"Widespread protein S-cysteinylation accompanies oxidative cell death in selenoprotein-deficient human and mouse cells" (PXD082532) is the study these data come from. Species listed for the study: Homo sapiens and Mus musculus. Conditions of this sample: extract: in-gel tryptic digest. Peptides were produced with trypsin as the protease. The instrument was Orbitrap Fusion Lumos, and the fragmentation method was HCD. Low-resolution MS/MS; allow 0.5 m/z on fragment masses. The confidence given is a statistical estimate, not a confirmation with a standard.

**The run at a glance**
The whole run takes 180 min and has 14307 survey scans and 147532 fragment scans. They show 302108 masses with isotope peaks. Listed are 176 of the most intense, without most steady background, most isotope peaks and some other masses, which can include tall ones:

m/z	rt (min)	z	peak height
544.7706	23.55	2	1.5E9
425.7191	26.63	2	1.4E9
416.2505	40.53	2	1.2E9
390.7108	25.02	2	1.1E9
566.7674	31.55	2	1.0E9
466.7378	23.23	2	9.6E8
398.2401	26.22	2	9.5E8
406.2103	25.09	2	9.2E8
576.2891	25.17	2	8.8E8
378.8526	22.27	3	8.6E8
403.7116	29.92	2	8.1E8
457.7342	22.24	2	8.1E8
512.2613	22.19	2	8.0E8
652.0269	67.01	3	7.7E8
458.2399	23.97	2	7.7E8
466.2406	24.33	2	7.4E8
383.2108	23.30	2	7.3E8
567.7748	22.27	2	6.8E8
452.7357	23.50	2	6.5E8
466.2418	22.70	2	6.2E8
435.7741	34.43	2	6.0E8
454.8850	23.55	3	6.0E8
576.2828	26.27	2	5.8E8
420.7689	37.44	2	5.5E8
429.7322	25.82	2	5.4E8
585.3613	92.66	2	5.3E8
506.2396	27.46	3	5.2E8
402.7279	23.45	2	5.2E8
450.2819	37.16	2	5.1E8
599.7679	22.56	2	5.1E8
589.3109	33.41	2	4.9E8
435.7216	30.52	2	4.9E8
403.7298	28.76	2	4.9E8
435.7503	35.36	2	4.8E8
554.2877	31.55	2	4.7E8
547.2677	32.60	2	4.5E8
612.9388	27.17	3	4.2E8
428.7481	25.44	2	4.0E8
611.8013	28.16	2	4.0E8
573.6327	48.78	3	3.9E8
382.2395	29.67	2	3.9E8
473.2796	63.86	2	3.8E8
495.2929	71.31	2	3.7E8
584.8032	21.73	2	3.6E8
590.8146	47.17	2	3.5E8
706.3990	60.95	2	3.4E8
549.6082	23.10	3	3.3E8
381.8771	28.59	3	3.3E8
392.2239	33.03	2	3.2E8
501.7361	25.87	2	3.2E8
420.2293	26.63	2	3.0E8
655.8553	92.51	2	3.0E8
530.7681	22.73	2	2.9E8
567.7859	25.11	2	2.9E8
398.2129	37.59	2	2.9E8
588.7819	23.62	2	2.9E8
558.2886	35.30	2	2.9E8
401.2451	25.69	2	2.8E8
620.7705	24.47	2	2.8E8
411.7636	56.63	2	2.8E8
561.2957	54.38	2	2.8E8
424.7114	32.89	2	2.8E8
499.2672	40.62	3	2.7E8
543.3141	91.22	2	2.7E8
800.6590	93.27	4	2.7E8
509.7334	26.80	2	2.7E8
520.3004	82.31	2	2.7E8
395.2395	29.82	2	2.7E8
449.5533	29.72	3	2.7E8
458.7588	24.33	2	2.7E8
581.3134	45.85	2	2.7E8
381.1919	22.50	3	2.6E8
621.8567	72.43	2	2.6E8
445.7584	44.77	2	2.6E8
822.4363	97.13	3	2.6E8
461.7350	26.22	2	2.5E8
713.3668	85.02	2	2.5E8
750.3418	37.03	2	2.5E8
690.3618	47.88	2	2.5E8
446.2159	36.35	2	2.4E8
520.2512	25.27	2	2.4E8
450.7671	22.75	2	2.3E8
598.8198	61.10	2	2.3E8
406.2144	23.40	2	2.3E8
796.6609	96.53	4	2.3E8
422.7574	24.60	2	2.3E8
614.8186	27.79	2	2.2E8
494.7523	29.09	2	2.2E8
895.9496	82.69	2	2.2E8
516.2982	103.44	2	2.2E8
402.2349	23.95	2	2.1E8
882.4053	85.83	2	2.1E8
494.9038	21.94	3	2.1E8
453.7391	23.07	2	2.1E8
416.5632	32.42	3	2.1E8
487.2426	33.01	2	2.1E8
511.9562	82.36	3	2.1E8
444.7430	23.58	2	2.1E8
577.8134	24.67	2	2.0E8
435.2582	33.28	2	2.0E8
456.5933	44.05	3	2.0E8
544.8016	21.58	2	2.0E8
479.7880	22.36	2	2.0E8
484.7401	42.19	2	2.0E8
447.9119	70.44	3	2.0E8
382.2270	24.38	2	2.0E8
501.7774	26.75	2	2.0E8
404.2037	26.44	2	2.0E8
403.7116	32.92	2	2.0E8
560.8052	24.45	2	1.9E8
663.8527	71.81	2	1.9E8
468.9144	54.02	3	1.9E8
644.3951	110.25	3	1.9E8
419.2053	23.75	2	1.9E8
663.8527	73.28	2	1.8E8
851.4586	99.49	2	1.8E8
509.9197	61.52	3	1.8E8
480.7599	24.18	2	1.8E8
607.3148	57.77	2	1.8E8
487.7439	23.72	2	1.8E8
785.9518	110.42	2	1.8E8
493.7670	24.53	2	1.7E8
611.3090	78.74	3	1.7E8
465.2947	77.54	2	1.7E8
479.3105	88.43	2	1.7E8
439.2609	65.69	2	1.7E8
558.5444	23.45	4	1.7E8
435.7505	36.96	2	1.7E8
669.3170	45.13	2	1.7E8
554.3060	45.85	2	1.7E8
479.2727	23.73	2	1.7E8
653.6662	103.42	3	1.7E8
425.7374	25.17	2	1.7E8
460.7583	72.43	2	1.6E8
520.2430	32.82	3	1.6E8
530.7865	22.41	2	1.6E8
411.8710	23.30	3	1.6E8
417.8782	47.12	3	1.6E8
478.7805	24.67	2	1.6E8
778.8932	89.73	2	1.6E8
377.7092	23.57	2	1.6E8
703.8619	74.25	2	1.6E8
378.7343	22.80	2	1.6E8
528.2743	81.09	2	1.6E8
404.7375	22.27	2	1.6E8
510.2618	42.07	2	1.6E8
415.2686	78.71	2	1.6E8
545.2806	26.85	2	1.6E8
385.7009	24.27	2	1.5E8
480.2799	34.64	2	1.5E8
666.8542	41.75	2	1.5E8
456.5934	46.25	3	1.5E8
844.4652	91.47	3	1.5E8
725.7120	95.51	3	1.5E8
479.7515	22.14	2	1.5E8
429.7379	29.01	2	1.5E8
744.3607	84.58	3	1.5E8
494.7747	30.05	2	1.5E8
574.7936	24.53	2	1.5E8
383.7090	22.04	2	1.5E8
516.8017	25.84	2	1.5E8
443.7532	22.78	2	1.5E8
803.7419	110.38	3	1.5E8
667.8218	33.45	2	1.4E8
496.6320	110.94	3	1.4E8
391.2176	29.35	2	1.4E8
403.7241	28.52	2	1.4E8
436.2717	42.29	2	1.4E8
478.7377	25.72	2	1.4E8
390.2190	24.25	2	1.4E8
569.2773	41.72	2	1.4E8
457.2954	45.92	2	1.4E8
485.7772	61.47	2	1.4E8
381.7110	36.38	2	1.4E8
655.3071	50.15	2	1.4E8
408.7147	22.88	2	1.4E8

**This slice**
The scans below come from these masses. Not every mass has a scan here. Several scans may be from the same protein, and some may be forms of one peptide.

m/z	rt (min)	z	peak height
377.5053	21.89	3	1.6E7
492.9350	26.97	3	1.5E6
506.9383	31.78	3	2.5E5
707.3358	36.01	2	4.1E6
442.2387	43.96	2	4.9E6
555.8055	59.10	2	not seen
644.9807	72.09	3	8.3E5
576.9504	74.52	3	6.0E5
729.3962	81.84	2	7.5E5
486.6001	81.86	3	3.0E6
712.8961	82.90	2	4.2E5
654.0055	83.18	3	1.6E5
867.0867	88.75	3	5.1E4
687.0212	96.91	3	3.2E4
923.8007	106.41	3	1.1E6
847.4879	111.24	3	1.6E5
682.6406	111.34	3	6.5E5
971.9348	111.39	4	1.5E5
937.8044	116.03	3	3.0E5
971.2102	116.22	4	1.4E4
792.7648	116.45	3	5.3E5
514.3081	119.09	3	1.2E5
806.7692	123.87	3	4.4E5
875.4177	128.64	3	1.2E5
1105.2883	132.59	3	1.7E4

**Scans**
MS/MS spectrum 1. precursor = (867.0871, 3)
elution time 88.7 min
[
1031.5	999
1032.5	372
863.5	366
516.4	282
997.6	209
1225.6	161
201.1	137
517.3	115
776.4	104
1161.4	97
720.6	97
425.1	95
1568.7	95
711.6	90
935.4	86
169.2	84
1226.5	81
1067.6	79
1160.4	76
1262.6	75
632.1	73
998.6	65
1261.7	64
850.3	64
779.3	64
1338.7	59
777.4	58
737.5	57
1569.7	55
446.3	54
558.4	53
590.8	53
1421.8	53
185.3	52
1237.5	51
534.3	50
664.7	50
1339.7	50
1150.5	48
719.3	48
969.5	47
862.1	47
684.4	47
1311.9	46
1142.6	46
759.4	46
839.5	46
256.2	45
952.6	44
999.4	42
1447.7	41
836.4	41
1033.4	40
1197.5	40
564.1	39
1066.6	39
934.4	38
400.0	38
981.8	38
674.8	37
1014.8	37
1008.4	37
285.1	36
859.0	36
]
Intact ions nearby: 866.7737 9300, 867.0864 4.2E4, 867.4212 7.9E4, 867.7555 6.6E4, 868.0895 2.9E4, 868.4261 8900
Peak annotations: y4 (446.3); y7 +SDA (719.3); y8 +G (776.4); y9 +S (863.5); y10 +A (934.4); y11 +P (1031.5); y11++ (516.4); y12 +E (1160.4); y13 +T (1261.7); b2 +LA (185.3); b8 (779.3); b9 +A (850.3); b10 +F (997.6); b11 +C[+125.0477] (1225.6); b12 +L (1338.7); b13++ +T (720.6); b14 +E (1568.7); y8-NH3 (759.4); b13-H2O (1421.8); b13-H2O++ (711.6); y8 iso1 (777.4); b10 iso1 (998.6); y11 iso1 (1032.5); b11 iso1 (1226.5); b12 iso1 (1339.7); b14 iso1 (1569.7)
Top hit: LASGEHIAAFC[+125.0477]LTEPASGSDAASIR
Match confidence: near certain, 99%
Protein: Complex I assembly factor ACAD9, mitochondrial (ACAD9, Q9H845, Homo sapiens)

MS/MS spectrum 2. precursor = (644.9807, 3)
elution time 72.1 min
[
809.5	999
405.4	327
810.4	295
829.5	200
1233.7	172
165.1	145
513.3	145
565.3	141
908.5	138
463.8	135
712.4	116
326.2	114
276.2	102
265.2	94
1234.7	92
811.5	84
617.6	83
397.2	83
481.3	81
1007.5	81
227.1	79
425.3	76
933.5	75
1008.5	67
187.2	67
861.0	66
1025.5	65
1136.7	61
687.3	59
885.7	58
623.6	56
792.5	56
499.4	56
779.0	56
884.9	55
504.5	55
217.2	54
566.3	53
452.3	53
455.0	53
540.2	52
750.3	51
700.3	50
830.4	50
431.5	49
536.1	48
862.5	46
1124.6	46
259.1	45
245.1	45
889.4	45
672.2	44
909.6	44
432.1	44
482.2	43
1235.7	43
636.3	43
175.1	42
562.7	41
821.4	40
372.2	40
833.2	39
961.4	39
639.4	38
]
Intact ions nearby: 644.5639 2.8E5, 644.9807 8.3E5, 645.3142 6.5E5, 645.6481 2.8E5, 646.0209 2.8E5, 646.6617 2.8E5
Peak annotations: y1 +R (175.1); y3 +YN (452.3); y4 +L (565.3); y5 +F (712.4); y6 +P (809.5); y6++ (405.4); y7 +V (908.5); y8 +V (1007.5); y9 +E (1136.7); y10 +P (1233.7); y10++ (617.6); y13++ +ADH (779.0); y14++ +T (829.5); b2 +M[+15.9949]Q (276.2); b6 (700.3); b8++ +PE (463.8); b9 +V (1025.5); b9++ (513.3); b10 +V (1124.6); y6-NH3 (792.5); b2-NH3 (259.1); y4 iso1 (566.3); y6 iso1 (810.4); y7 iso1 (909.6); y10 iso1 (1234.7)
Top hit: M[+15.9949]QTADHPEVVPFLYNR
Match confidence: near certain, 99%
Protein: Death domain-associated protein 6 (DAXX, Q9UER7, Homo sapiens)

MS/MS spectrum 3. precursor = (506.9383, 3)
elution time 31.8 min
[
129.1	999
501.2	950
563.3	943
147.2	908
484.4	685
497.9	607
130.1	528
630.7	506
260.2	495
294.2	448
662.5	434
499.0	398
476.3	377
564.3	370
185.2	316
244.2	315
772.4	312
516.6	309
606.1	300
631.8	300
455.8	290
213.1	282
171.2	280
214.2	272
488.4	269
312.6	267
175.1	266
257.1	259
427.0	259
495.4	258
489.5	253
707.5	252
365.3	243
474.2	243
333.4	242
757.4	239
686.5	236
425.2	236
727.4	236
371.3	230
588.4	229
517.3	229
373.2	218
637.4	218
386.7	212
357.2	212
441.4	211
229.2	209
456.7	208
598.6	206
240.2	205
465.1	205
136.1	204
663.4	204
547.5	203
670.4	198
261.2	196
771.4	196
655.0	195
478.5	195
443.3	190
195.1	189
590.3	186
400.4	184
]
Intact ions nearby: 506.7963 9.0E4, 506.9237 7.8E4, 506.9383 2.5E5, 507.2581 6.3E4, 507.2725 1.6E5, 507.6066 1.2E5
Peak annotations: y1 +K (147.2); y2 +I (260.2); y3++ +E (195.1); y4 +S (476.3); y5 +S (563.3); y6 +V (662.5); b3 +[+42.0106]-SKD (373.2); b6++ +KLD (365.3); b6+++ (244.2); b11++ (630.7); y1-H2O (129.1); b2-H2O (240.2); y5 iso1 (564.3); y6 iso1 (663.4)
Top hit: [+42.0106]-SKDKLDQVSSEIK
Match confidence: toss-up, 55%
Protein: Very-long-chain 3-oxoacyl-CoA reductase (HSD17B12, Q53GQ0, Homo sapiens), if the peptide is right

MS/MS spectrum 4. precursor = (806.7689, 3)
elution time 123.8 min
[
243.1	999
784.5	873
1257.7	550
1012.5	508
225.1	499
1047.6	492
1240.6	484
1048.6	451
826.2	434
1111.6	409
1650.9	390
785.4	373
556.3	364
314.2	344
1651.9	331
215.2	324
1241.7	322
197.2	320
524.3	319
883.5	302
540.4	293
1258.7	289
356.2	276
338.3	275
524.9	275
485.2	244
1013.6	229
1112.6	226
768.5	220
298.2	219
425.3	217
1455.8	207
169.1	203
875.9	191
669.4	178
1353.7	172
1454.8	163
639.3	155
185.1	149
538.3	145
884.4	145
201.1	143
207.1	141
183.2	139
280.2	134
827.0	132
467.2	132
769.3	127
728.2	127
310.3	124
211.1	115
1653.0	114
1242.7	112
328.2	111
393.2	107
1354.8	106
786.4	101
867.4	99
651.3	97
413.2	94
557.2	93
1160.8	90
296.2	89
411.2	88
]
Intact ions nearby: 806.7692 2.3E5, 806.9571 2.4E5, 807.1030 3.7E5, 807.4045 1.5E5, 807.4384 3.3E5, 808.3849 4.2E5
Peak annotations: no assignments
Top hit: no peptide assigned

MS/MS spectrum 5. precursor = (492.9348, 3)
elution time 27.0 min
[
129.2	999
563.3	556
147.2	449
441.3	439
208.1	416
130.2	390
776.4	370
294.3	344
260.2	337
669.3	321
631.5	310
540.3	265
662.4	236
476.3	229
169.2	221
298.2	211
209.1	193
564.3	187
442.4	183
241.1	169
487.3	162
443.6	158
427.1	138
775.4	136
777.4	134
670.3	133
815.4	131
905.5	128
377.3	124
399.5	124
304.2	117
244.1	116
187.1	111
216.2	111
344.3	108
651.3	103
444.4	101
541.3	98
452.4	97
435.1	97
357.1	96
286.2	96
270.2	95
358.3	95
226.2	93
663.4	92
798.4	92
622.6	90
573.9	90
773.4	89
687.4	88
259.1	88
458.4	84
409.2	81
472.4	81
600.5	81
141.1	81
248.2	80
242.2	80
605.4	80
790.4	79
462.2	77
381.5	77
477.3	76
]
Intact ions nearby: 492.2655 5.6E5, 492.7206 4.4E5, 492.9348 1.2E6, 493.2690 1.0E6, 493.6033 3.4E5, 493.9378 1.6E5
Peak annotations: y1 +K (147.2); y2 +I (260.2); y4 +SE (476.3); y5 +S (563.3); y6 +V (662.4); y7 +Q (790.4); y8 +D (905.5); y10++ +KL (573.9); y11++ +D (631.5); b2 +SK (216.2); b6 (687.4); b6++ (344.3); b7 +Q (815.4); y1-H2O (129.2); y7-NH3 (773.4); b4-H2O (441.3); b6-H2O (669.3); b11-H2O++ (600.5); b4-H2O iso1 (442.4); y4 iso1 (477.3); y5 iso1 (564.3); y6 iso1 (663.4); b6-H2O iso1 (670.3)
Top hit: SKDKLDQVSSEIK
Match confidence: near certain, 99%
Protein: Very-long-chain 3-oxoacyl-CoA reductase (HSD17B12, Q53GQ0, Homo sapiens)

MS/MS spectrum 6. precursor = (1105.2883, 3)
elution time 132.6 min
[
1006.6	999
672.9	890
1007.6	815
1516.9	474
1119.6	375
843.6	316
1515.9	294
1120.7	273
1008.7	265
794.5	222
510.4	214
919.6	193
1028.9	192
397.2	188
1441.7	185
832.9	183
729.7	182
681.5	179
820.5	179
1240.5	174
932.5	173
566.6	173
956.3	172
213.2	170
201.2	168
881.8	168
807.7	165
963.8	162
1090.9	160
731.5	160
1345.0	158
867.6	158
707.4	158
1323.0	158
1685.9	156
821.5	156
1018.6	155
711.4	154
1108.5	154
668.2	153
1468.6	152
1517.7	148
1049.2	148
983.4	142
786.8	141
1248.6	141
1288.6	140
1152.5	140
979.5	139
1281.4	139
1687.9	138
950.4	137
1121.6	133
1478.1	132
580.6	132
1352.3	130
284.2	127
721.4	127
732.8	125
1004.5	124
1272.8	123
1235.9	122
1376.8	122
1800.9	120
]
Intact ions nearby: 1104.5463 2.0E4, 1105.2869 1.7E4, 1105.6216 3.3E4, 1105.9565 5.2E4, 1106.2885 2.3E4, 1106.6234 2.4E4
Peak annotations: y7 (681.5); y8 +L (794.5); y10 +PD (1006.6); y11 +L (1119.6); y15 (1515.9); b7 (707.4); b8 +L (820.5); b12++ (672.9); b13++ +L (729.7); b15 +LD (1685.9); b15++ (843.6); y3-NH3 (284.2); y10 iso1 (1007.6); y11 iso1 (1120.7)
Top hit: RPGPSLVLYM[+15.9949]VDLLDLPDALLPDLPALVGPK
Match confidence: very likely, 90%
Protein: Nitric oxide-associated protein 1 (NOA1, Q8NC60, Homo sapiens)

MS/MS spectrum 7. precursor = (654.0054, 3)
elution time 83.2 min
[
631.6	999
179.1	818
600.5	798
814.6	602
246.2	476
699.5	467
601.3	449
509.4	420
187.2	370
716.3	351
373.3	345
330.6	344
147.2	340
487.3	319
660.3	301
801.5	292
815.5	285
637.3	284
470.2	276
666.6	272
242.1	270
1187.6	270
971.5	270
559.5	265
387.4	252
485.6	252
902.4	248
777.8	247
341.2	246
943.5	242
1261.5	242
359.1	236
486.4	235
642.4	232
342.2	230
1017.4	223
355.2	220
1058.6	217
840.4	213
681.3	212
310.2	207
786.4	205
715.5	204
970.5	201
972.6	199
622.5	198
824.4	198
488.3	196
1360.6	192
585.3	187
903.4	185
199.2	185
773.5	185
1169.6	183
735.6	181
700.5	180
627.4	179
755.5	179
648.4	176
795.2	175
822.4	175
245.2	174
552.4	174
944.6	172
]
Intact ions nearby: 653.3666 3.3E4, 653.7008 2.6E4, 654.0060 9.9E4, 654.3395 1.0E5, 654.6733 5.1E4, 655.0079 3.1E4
Peak annotations: no assignments
Top hit: none found

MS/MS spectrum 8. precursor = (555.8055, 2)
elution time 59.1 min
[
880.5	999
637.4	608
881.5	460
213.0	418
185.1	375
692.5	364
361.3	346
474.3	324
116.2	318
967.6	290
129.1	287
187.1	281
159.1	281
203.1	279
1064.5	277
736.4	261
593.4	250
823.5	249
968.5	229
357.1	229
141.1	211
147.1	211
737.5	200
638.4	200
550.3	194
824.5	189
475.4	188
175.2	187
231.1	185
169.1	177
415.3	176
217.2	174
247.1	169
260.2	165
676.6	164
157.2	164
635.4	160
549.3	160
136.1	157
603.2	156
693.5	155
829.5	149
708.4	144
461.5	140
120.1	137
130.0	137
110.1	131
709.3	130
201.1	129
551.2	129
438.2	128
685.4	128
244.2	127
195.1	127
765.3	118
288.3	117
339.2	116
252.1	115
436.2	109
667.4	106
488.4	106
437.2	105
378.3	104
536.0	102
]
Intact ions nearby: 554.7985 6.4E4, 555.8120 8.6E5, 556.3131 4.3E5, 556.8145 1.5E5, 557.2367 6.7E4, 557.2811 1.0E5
Peak annotations: y1 +K (147.1); y2 +L (260.2); y3 +T (361.3); y4 +I (474.3); y5 +Y (637.4); y6 +V (736.4); y7 +S (823.5); y8 +G (880.5); y9 +S (967.6); b2 +[+42.0106]-TS (231.1); y1-H2O (129.1); b4-H2O (357.1); a1 (116.2); a2 (203.1); imm(Y) (136.1); y5 iso1 (638.4); y8 iso1 (881.5); y9 iso1 (968.5)
Top hit: [+42.0106]-TSGSVYITLK
Match confidence: likely, 80%
Protein: Signal recognition particle 14 kDa protein (SRP14, P37108, Homo sapiens), if the peptide is right

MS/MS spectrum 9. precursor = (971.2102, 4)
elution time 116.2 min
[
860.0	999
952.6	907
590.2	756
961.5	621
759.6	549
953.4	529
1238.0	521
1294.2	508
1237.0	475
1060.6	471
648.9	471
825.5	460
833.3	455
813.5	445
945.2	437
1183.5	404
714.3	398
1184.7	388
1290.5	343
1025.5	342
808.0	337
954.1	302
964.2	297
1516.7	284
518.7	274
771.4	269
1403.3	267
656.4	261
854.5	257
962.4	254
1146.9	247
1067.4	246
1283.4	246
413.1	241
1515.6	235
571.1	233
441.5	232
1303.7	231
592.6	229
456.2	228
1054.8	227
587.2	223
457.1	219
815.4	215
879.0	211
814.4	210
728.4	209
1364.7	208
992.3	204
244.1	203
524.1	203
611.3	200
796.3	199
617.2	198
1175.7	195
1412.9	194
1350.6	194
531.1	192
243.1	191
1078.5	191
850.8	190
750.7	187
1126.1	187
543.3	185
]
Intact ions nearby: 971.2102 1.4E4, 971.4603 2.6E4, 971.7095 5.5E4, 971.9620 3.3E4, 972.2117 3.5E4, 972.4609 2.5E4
Peak annotations: y5 (590.2); y7 +GW (833.3); y8 +Q (961.5); y9 +V (1060.6); y13 (1515.6); y16++ +WSD (952.6); y20++ (1237.0); y20+++ (825.5); b6 (714.3); b7 +V (813.5); b8++ +P (456.2); b9 +D (1025.5); b11 +TG (1183.5); b11++ (592.6); b12++ +L (648.9); b22++ (1290.5); b7-NH3 (796.3); b7 iso1 (814.4); y8 iso1 (962.4)
Top hit: IMRPTDVPDTGLLC[+125.0477]DLLWSDPDKDVQGWGENDR
Match confidence: near certain, 99%
Protein: Serine/threonine-protein phosphatase PP1-beta catalytic subunit (PPP1CB, P62140, Homo sapiens)

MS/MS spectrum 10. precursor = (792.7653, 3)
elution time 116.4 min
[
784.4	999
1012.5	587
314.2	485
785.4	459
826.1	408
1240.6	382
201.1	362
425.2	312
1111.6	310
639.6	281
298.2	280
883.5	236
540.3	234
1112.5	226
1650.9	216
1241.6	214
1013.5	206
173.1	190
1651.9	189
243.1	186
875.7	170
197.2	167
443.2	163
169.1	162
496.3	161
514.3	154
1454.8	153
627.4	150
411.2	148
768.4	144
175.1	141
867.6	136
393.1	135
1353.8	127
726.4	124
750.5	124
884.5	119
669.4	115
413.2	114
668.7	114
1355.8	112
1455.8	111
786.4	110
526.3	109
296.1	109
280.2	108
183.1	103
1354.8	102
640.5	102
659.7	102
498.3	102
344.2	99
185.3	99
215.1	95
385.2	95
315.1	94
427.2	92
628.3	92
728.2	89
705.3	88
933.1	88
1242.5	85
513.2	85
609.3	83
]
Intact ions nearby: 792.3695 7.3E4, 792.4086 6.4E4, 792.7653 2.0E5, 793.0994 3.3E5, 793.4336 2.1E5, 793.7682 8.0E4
Peak annotations: y1 +R (175.1); y3 +LH (425.2); y4 +D (540.3); y5++ +F (344.2); y6 +P (784.4); y7 +V (883.5); y8 +E (1012.5); y9 +V (1111.6); y10 +E (1240.6); y11 +I (1353.8); y12 +T (1454.8); y12++ (728.2); y14 +PV (1650.9); y14++ (826.1); y15++ +V (875.7); b2 +EA (201.1); b3 +L (314.2); b4 +E (443.2); b5 +A (514.3); b6 +L (627.4); b7 +V (726.4); y5-H2O (669.4); y13-H2O++ (768.4); b2-H2O (183.1); b3-H2O (296.1); b5-H2O (496.3); b6-H2O (609.3); a2 (173.1); y6 iso1 (785.4); y7 iso1 (884.5); y8 iso1 (1013.5); y9 iso1 (1112.5); y10 iso1 (1241.6); y11 iso1 (1354.8); y12 iso1 (1455.8); y14 iso1 (1651.9)
Top hit: EALEALVPVTIEVEVPFDLHR
Match confidence: near certain, 99%
Protein: Vigilin (HDLBP, Q00341, Homo sapiens)

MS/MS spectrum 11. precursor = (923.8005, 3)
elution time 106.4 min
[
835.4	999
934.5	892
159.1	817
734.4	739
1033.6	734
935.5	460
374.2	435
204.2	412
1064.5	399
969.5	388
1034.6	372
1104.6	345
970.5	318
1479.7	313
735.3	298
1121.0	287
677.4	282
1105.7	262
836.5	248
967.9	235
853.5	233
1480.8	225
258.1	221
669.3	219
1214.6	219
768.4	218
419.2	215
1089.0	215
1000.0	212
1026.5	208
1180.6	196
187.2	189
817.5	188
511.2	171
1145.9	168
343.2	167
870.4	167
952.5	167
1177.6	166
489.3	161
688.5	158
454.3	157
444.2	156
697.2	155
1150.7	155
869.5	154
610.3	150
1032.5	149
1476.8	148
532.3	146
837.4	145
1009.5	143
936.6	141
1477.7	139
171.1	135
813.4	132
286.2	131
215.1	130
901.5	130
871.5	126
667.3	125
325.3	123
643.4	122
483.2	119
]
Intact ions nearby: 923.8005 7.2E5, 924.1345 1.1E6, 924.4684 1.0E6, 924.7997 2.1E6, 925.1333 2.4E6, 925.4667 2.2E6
Peak annotations: y2 +GK (204.2); y4 +GI (374.2); y5 +D (489.3); y7 +ST (677.4); y8 +G (734.4); y9 +T (835.4); y10 +V (934.5); y11 +V (1033.6); y12 +A (1104.6); y15 +GEW (1476.8); b2 +VW (286.2); b3 +G (343.2); b8 (813.4); b9 +G (870.4); b10 +V (969.5); b11 +G (1026.5); b13 +PG (1180.6); b16 +LGE (1479.7); b20++ (967.9); y2-NH3 (187.2); y9-H2O (817.5); b10-NH3 (952.5); a2 (258.1); b11-NH3 or b21-H2O++ (1009.5); imm(W) (159.1); y8 iso1 (735.3); y9 iso1 (836.5); y10 iso1 (935.5); y11 iso1 (1034.6); y12 iso1 (1105.7); y15 iso1 (1477.7); b16 iso1 (1480.8)
Top hit: VWGVGNEAGVGPGLGEWAVVTGSTDGIGK
Match confidence: near certain, 99%
Protein: Very-long-chain 3-oxoacyl-CoA reductase (HSD17B12, Q53GQ0, Homo sapiens)

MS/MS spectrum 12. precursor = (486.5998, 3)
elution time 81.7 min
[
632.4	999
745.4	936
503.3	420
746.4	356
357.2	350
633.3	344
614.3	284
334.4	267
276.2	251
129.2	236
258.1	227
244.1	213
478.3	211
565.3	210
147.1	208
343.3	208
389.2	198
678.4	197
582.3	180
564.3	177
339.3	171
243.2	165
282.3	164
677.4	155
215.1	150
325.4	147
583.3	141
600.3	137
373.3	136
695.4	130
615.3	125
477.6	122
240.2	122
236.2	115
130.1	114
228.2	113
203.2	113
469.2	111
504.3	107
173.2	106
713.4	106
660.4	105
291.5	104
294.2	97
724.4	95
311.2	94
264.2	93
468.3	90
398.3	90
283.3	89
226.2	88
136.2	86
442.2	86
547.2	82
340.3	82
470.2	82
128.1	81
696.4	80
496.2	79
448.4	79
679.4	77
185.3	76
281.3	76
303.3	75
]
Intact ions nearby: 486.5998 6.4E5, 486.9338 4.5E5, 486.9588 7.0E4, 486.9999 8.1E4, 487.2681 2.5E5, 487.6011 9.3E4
Peak annotations: y1 +K (147.1); y2 +E (276.2); y4 +LN (503.3); y5 +E (632.4); y6 +L (745.4); y6++ (373.3); y10++ (565.3); b2 +QE (258.1); b6 (614.3); b7 +V (713.4); b7++ (357.2); b9++ +LE (478.3); b2-H2O (240.2); b3-H2O (311.2); b5-NH3 (496.2); b7-H2O (695.4); y4 iso1 (504.3); b6 iso1 (615.3); y5 iso1 (633.3); y6 iso1 (746.4)
Top hit: QEAAITVLELNEK
Match confidence: near certain, 98%
Protein: Uncharacterized protein (Ccdc192, Q9DAG0, Mus musculus)

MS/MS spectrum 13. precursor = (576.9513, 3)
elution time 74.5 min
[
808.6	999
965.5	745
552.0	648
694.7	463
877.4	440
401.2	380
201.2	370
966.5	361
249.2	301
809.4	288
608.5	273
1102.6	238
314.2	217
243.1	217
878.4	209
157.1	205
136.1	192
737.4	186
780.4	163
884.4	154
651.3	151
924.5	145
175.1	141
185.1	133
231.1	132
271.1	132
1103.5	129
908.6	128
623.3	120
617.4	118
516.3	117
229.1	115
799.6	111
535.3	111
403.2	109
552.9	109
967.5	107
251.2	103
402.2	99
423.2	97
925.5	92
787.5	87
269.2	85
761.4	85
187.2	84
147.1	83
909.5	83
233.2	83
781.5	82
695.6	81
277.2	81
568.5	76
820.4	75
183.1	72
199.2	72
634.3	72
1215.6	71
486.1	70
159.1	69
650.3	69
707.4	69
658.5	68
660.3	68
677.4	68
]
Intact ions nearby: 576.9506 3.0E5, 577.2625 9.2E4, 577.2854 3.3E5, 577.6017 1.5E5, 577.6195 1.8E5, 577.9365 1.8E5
Peak annotations: y1 +R (175.1); y3 +LL (401.2); y3++ (201.2); y4 +D (516.3); y5 +T (617.4); y6 +Y (780.4); y7 +Q (908.6); y8 +G (965.5); y9 +H (1102.6); y9++ (552.0); y10 +I (1215.6); y10++ (608.5); y12++ +GD (694.7); y13++ +C[+125.0477] (808.6); y1-H2O (157.1); y13-H2O++ (799.6); a2 (314.2); imm(Y) (136.1); y3 iso1 (402.2); y6 iso1 (781.5); y7 iso1 (909.5); y8 iso1 (966.5); y9 iso1 (1103.5)
Top hit: IC[+125.0477]GDIHGQYTDLLR
Match confidence: near certain, 99%
Protein: Serine/threonine-protein phosphatase PP1-beta catalytic subunit (PPP1CB, P62140, Homo sapiens)

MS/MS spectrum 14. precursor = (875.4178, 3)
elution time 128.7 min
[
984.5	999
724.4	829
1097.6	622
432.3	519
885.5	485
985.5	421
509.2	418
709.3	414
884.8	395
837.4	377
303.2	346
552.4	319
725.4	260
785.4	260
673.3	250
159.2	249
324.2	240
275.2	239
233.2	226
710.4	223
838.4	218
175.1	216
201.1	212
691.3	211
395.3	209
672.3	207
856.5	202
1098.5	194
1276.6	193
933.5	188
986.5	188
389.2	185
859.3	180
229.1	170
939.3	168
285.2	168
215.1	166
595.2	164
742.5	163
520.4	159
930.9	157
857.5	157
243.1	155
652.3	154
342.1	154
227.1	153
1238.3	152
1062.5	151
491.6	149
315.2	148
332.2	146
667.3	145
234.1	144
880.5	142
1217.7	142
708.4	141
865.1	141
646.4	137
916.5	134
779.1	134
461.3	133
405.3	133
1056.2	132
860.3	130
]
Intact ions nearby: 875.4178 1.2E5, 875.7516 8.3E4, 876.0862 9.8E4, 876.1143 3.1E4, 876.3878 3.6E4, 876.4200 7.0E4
Peak annotations: y1 +R (175.1); y3 +VD (389.2); y4 +Y (552.4); y5 +D (667.3); y6 +G (724.4); y7 +L (837.4); y8 +F (984.5); y9 +L (1097.6); y15++ (884.8); b2 +[+42.0106]-LF (303.2); b3 +E (432.3); b4 +Y (595.2); b5 +G (652.3); b6 +G (709.3); b7 +F (856.5); b2-H2O (285.2); b6-H2O (691.3); a2 (275.2); b6 iso1 (710.4); y6 iso1 (725.4); y8 iso1 (985.5); y9 iso1 (1098.5)
Top hit: [+42.0106]-LFEYGGFPPEANYLFLGDYVDR
Match confidence: very likely, 90%
Protein: Serine/threonine-protein phosphatase PP1-beta catalytic subunit (PPP1CB, P62140, Homo sapiens)

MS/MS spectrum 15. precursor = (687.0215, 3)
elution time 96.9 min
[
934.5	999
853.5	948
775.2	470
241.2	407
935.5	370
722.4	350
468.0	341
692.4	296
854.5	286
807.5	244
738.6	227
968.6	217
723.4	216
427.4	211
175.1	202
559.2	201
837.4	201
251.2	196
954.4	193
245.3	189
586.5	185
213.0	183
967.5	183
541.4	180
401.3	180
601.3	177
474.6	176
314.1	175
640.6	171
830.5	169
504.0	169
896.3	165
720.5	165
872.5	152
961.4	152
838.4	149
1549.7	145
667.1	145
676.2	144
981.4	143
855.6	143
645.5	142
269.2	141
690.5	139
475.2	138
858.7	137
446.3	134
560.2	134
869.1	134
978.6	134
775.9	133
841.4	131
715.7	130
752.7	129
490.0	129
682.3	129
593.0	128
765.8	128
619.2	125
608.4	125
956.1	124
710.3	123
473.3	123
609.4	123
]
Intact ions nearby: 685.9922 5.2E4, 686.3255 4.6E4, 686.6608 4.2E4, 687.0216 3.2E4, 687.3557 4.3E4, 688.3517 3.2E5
Peak annotations: y1 +R (175.1); y5 (559.2); y6 +Y (722.4); y7 +D (837.4); y8 +P (934.5); y8++ (468.0); y14++ (775.2); y16++ +NK (896.3); b2 +[+42.0106]-LI (269.2); b5 +NKP (608.4); b9 (978.6); b9++ (490.0); b2-H2O (251.2); a2 (241.2); y9++ or y5-H2O (541.4); y6 iso1 (723.4); y8 iso1 (935.5)
Top hit: [+42.0106]-LINKPGPDTFPDYGDVLR
Match confidence: likely, 80%
Protein: Death domain-associated protein 6 (DAXX, Q9UER7, Homo sapiens), if the peptide is right

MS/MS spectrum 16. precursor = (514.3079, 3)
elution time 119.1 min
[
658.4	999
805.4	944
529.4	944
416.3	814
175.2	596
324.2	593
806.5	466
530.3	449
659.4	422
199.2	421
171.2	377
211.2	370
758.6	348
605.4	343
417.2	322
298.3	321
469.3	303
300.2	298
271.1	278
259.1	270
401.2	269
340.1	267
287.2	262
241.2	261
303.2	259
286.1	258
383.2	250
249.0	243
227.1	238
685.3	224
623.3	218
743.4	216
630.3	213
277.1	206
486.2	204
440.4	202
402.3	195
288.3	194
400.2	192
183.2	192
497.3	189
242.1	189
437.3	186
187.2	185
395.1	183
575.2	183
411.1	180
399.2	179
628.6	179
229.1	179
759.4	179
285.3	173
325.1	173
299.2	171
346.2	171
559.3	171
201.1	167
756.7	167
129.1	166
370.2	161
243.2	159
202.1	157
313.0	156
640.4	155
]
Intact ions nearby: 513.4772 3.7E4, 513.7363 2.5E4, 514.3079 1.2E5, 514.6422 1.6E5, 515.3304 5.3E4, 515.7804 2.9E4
Peak annotations: y1 +R (175.2); y2 +Q (303.2); y3 +L (416.3); y4 +I (529.4); y5 +E (658.4); y6 +F (805.4); b2 +[+42.0106]-EK (300.2); b3++ +P (199.2); b5 +LL (623.3); y2-NH3 (286.1); y3-NH3 (399.2); b5-H2O (605.4); y3 iso1 (417.2); y4 iso1 (530.3); y5 iso1 (659.4); y6 iso1 (806.5)
Top hit: [+42.0106]-EKPLLIFEILQR
Match confidence: toss-up, 60%
Alternative assignments: EK[+42.0106]PLLIFEILQR, long shot, 20%
Protein: RNA polymerase II-associated protein 3 (RPAP3, Q9H6T3, Homo sapiens), if the peptide is right

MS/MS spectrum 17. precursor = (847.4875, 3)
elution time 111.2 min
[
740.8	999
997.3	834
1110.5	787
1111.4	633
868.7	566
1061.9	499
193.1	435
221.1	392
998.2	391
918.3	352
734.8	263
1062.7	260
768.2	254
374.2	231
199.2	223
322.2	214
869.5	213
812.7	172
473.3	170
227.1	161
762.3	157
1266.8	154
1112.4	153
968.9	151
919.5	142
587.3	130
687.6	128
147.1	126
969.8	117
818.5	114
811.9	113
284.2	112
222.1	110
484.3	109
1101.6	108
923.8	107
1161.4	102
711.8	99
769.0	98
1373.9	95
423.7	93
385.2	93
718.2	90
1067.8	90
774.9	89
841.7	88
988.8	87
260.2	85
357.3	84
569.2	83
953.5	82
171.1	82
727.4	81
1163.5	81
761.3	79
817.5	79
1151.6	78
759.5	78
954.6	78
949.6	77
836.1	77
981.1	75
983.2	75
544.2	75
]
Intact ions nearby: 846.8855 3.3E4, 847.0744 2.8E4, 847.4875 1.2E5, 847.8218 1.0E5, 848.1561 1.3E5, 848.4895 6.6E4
Peak annotations: y1 +K (147.1); y2 +I (260.2); y3 +N (374.2); y4 +V (473.3); y7++ +PYI (423.7); y11 (1266.8); y12++ +R (711.8); y13++ +V (761.3); y14++ +T (811.9); y15++ +L (868.7); y18++ +GTV (997.3); y19++ +E (1061.9); y20++ +P (1110.5); y20+++ (740.8); b2 +GY (221.1); b3 +T (322.2); y3-NH3 (357.3); b6-H2O (587.3); a2 (193.1); y16++ or b9 (918.3); y17++ or b18-H2O++ (968.9); precursor-H2O+++ (841.7)
Top hit: GYTPEGTVLTVRPPLLPYIVNIK
Match confidence: near certain, 99%
Protein: Nitric oxide-associated protein 1 (NOA1, Q8NC60, Homo sapiens)

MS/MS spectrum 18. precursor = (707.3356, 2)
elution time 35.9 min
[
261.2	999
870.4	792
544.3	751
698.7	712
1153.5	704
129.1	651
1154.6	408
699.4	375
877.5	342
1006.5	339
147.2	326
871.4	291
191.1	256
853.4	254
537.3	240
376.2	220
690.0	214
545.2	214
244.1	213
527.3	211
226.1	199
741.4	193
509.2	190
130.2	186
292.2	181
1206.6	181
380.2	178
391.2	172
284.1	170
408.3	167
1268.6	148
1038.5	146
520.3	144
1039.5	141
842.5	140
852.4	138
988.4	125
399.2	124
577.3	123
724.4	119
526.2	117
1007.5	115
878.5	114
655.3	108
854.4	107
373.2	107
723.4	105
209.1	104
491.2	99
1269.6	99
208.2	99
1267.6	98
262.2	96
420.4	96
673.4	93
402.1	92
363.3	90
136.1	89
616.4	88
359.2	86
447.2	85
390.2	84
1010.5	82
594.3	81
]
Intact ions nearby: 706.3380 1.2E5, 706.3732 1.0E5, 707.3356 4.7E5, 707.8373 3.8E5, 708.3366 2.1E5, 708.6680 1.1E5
Peak annotations: no assignments
Top hit: none found

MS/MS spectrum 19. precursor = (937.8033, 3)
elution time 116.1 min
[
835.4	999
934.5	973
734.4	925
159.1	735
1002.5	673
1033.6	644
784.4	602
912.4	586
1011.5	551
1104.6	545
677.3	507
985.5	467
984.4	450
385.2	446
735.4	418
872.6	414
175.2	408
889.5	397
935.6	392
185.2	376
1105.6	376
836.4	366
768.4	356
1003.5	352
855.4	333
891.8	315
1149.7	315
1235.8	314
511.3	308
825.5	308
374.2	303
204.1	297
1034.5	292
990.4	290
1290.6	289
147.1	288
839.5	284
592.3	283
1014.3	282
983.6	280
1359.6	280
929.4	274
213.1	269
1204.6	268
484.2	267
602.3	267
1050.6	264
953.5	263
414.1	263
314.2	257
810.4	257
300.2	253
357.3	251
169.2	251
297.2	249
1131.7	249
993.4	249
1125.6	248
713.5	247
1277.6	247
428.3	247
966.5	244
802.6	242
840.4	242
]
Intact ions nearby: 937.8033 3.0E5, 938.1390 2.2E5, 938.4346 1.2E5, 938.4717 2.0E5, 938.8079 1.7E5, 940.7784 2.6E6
Against scan 11, this peptide measures about 42.01 Da heavier. Recurring here: that scan's y2, y4, y7, y8, y9, y10, y11 and y12. Moved by the same mass: that scan's b3 to 385.2, b8 to 855.4, b9 to 912.4, b10 to 1011.5.
Peak annotations: y1 +K (147.1); y2 +G (204.1); y4 +GI (374.2); y7 +STD (677.3); y8 +G (734.4); y9 +T (835.4); y10 +V (934.5); y11 +V (1033.6); y12 +A (1104.6); y13 +W (1290.6); y18++ (872.6); b3 +[+42.0106]-VWG (385.2); b4 +V (484.2); b7 +GNE (784.4); b8 +A (855.4); b8++ (428.3); b9 +G (912.4); b10 +V (1011.5); b10-H2O (993.4); b11-H2O (1050.6); b13-H2O (1204.6); a2 (300.2); y4-NH3 or a3 (357.3); imm(W) (159.1); y8 iso1 (735.4); y9 iso1 (836.4); y10 iso1 (935.6); y11 iso1 (1034.5); y12 iso1 (1105.6)
Top hit: [+42.0106]-VWGVGNEAGVGPGLGEWAVVTGSTDGIGK
Match confidence: likely, 80%
Protein: Very-long-chain 3-oxoacyl-CoA reductase (HSD17B12, Q53GQ0, Homo sapiens), if the peptide is right

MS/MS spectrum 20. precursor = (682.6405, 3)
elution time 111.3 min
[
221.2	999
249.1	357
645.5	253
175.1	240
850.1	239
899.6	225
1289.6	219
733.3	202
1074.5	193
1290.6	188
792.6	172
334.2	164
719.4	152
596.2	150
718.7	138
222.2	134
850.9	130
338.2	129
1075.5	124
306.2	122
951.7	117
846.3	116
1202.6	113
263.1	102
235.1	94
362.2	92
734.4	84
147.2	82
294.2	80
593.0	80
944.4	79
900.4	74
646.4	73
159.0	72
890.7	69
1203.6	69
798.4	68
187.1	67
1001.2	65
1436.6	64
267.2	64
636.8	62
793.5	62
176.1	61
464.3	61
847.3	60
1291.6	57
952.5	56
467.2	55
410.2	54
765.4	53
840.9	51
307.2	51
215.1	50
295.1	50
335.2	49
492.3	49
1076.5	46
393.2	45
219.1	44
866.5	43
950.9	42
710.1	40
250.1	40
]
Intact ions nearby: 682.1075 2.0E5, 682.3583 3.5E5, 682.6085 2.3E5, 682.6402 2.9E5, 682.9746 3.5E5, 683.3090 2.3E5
Peak annotations: y1 +R (175.1); y2 +Y (338.2); y3 +E (467.2); y4 +E (596.2); y5 +H (733.3); y7 +C[+125.0477]L (1074.5); y8 +Q (1202.6); y9 +S (1289.6); y9++ (645.5); y10 +F (1436.6); y10++ (718.7); y11++ +F (792.6); y12++ +D (850.1); y13++ +V (899.6); b2 +TF (249.1); y12-H2O++ (840.9); a2 (221.2); y5 iso1 (734.4); y7 iso1 (1075.5); y8 iso1 (1203.6); y9 iso1 (1290.6)
Top hit: TFVDFFSQC[+125.0477]LHEEYR
Match confidence: near certain, 99%
Protein: Very-long-chain 3-oxoacyl-CoA reductase (HSD17B12, Q53GQ0, Homo sapiens)

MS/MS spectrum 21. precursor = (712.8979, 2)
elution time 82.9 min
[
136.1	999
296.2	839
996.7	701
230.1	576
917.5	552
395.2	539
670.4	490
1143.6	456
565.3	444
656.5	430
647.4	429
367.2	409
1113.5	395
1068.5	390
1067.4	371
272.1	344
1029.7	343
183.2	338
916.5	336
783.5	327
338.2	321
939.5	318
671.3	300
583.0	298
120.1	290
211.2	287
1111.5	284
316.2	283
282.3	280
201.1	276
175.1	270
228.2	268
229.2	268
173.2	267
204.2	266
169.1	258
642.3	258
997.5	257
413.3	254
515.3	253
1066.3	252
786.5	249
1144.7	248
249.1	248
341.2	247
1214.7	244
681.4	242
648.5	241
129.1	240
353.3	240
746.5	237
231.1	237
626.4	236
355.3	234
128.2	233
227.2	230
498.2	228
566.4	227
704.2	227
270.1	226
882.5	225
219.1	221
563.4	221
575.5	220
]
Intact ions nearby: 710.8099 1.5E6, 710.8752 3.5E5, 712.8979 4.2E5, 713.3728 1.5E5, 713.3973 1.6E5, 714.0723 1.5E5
Peak annotations: y1 +R (175.1); y2 +P (272.1); y6 (670.4); y7 +I (783.5); y8 +V (882.5); y9 +G (939.5); y10 +G (996.7); y11 +F (1143.6); y12 +A (1214.7); y13++ +P (656.5); b2 +LP (211.2); b3 +A (282.3); b7 (642.3); a2 (183.2); a6 (515.3); precursor-H2O++ (704.2); imm(F) (120.1); y10 iso1 (997.5); y11 iso1 (1144.7)
Top hit: LPAFGGVIPATEPR
Match confidence: near certain, 99%
Protein: snRNA-activating protein complex subunit 4 (SNAPC4, Q5SXM2, Homo sapiens)

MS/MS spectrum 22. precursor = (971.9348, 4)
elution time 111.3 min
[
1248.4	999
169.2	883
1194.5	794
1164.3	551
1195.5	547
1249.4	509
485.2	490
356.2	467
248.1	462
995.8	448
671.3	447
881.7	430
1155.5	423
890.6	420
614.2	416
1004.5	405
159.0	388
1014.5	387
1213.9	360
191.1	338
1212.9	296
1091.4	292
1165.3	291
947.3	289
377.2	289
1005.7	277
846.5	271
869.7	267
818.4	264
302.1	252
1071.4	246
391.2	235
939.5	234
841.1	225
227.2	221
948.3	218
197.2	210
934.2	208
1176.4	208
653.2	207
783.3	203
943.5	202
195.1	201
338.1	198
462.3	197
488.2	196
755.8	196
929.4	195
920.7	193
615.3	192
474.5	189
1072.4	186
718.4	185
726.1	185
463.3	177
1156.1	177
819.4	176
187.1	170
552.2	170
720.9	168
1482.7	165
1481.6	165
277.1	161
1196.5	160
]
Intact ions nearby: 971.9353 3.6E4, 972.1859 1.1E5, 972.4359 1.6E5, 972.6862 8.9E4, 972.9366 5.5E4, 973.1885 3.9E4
Peak annotations: y2 +GD (191.1); y3 +G (248.1); y4 +E (377.2); y11 (1194.5); b2 +AP (169.2); b5 +PPV (462.3); b9 (1014.5); b13++ (726.1); b16++ +DIT (890.6); b17++ +C[+125.0477] (1004.5); b19++ +WD (1155.5); b21++ +AD (1248.4); y11-H2O (1176.4); imm(W) (159.0); y11 iso1 (1195.5)
Top hit: APPPVFYNKPPEIDITC[+125.0477]WDADPVPEEEEGFEGGD
Match confidence: very likely, 90%
Protein: Drebrin (DBN1, Q16643, Homo sapiens)

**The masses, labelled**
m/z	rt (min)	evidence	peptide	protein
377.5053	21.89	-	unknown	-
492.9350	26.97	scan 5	SKDKLDQVSSEIK	HSD17B12
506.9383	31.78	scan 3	[+42.0106]-SKDKLDQVSSEIK (uncertain)	HSD17B12, if the peptide is right
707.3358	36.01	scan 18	unknown	-
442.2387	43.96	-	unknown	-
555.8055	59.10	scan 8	[+42.0106]-TSGSVYITLK (uncertain)	SRP14, if the peptide is right
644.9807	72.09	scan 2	M[+15.9949]QTADHPEVVPFLYNR	DAXX
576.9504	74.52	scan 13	IC[+125.0477]GDIHGQYTDLLR	PPP1CB
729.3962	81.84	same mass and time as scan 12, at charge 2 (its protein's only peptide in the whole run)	QEAAITVLELNEK	Ccdc192 (rests on one peptide)
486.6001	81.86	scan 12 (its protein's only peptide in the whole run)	QEAAITVLELNEK	Ccdc192 (rests on one peptide)
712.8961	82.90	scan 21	LPAFGGVIPATEPR	SNAPC4
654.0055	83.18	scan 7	unknown	-
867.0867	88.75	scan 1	LASGEHIAAFC[+125.0477]LTEPASGSDAASIR	ACAD9
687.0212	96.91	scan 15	[+42.0106]-LINKPGPDTFPDYGDVLR (uncertain)	DAXX, if the peptide is right
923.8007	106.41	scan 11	VWGVGNEAGVGPGLGEWAVVTGSTDGIGK	HSD17B12
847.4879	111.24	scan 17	GYTPEGTVLTVRPPLLPYIVNIK	NOA1
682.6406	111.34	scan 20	TFVDFFSQC[+125.0477]LHEEYR	HSD17B12
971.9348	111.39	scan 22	APPPVFYNKPPEIDITC[+125.0477]WDADPVPEEEEGFEGGD	DBN1
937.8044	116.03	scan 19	[+42.0106]-VWGVGNEAGVGPGLGEWAVVTGSTDGIGK (uncertain)	HSD17B12, if the peptide is right
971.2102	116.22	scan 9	IMRPTDVPDTGLLC[+125.0477]DLLWSDPDKDVQGWGENDR	PPP1CB
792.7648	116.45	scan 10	EALEALVPVTIEVEVPFDLHR	HDLBP
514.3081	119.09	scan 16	[+42.0106]-EKPLLIFEILQR (uncertain)	RPAP3, if the peptide is right
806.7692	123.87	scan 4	unknown	-
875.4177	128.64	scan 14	[+42.0106]-LFEYGGFPPEANYLFLGDYVDR	PPP1CB
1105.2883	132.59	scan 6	RPGPSLVLYM[+15.9949]VDLLDLPDALLPDLPALVGPK	NOA1

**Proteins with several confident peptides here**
- Scans 5, 11 and 20: 3 peptides of Very-long-chain 3-oxoacyl-CoA reductase (HSD17B12, Q53GQ0, Homo sapiens). These scans cover residues 36-64, 83-95 and 207-221 of its 312 residues. Scans 3 and 19 may belong here too.
- Scans 6 and 17: 2 peptides of Nitric oxide-associated protein 1 (NOA1, Q8NC60, Homo sapiens). These scans cover residues 211-241 and 645-667 of its 698 residues.
- Scans 9, 13 and 14: 3 peptides of Serine/threonine-protein phosphatase PP1-beta catalytic subunit (PPP1CB, P62140, Homo sapiens). These scans cover residues 60-95 and 188-220 of its 327 residues.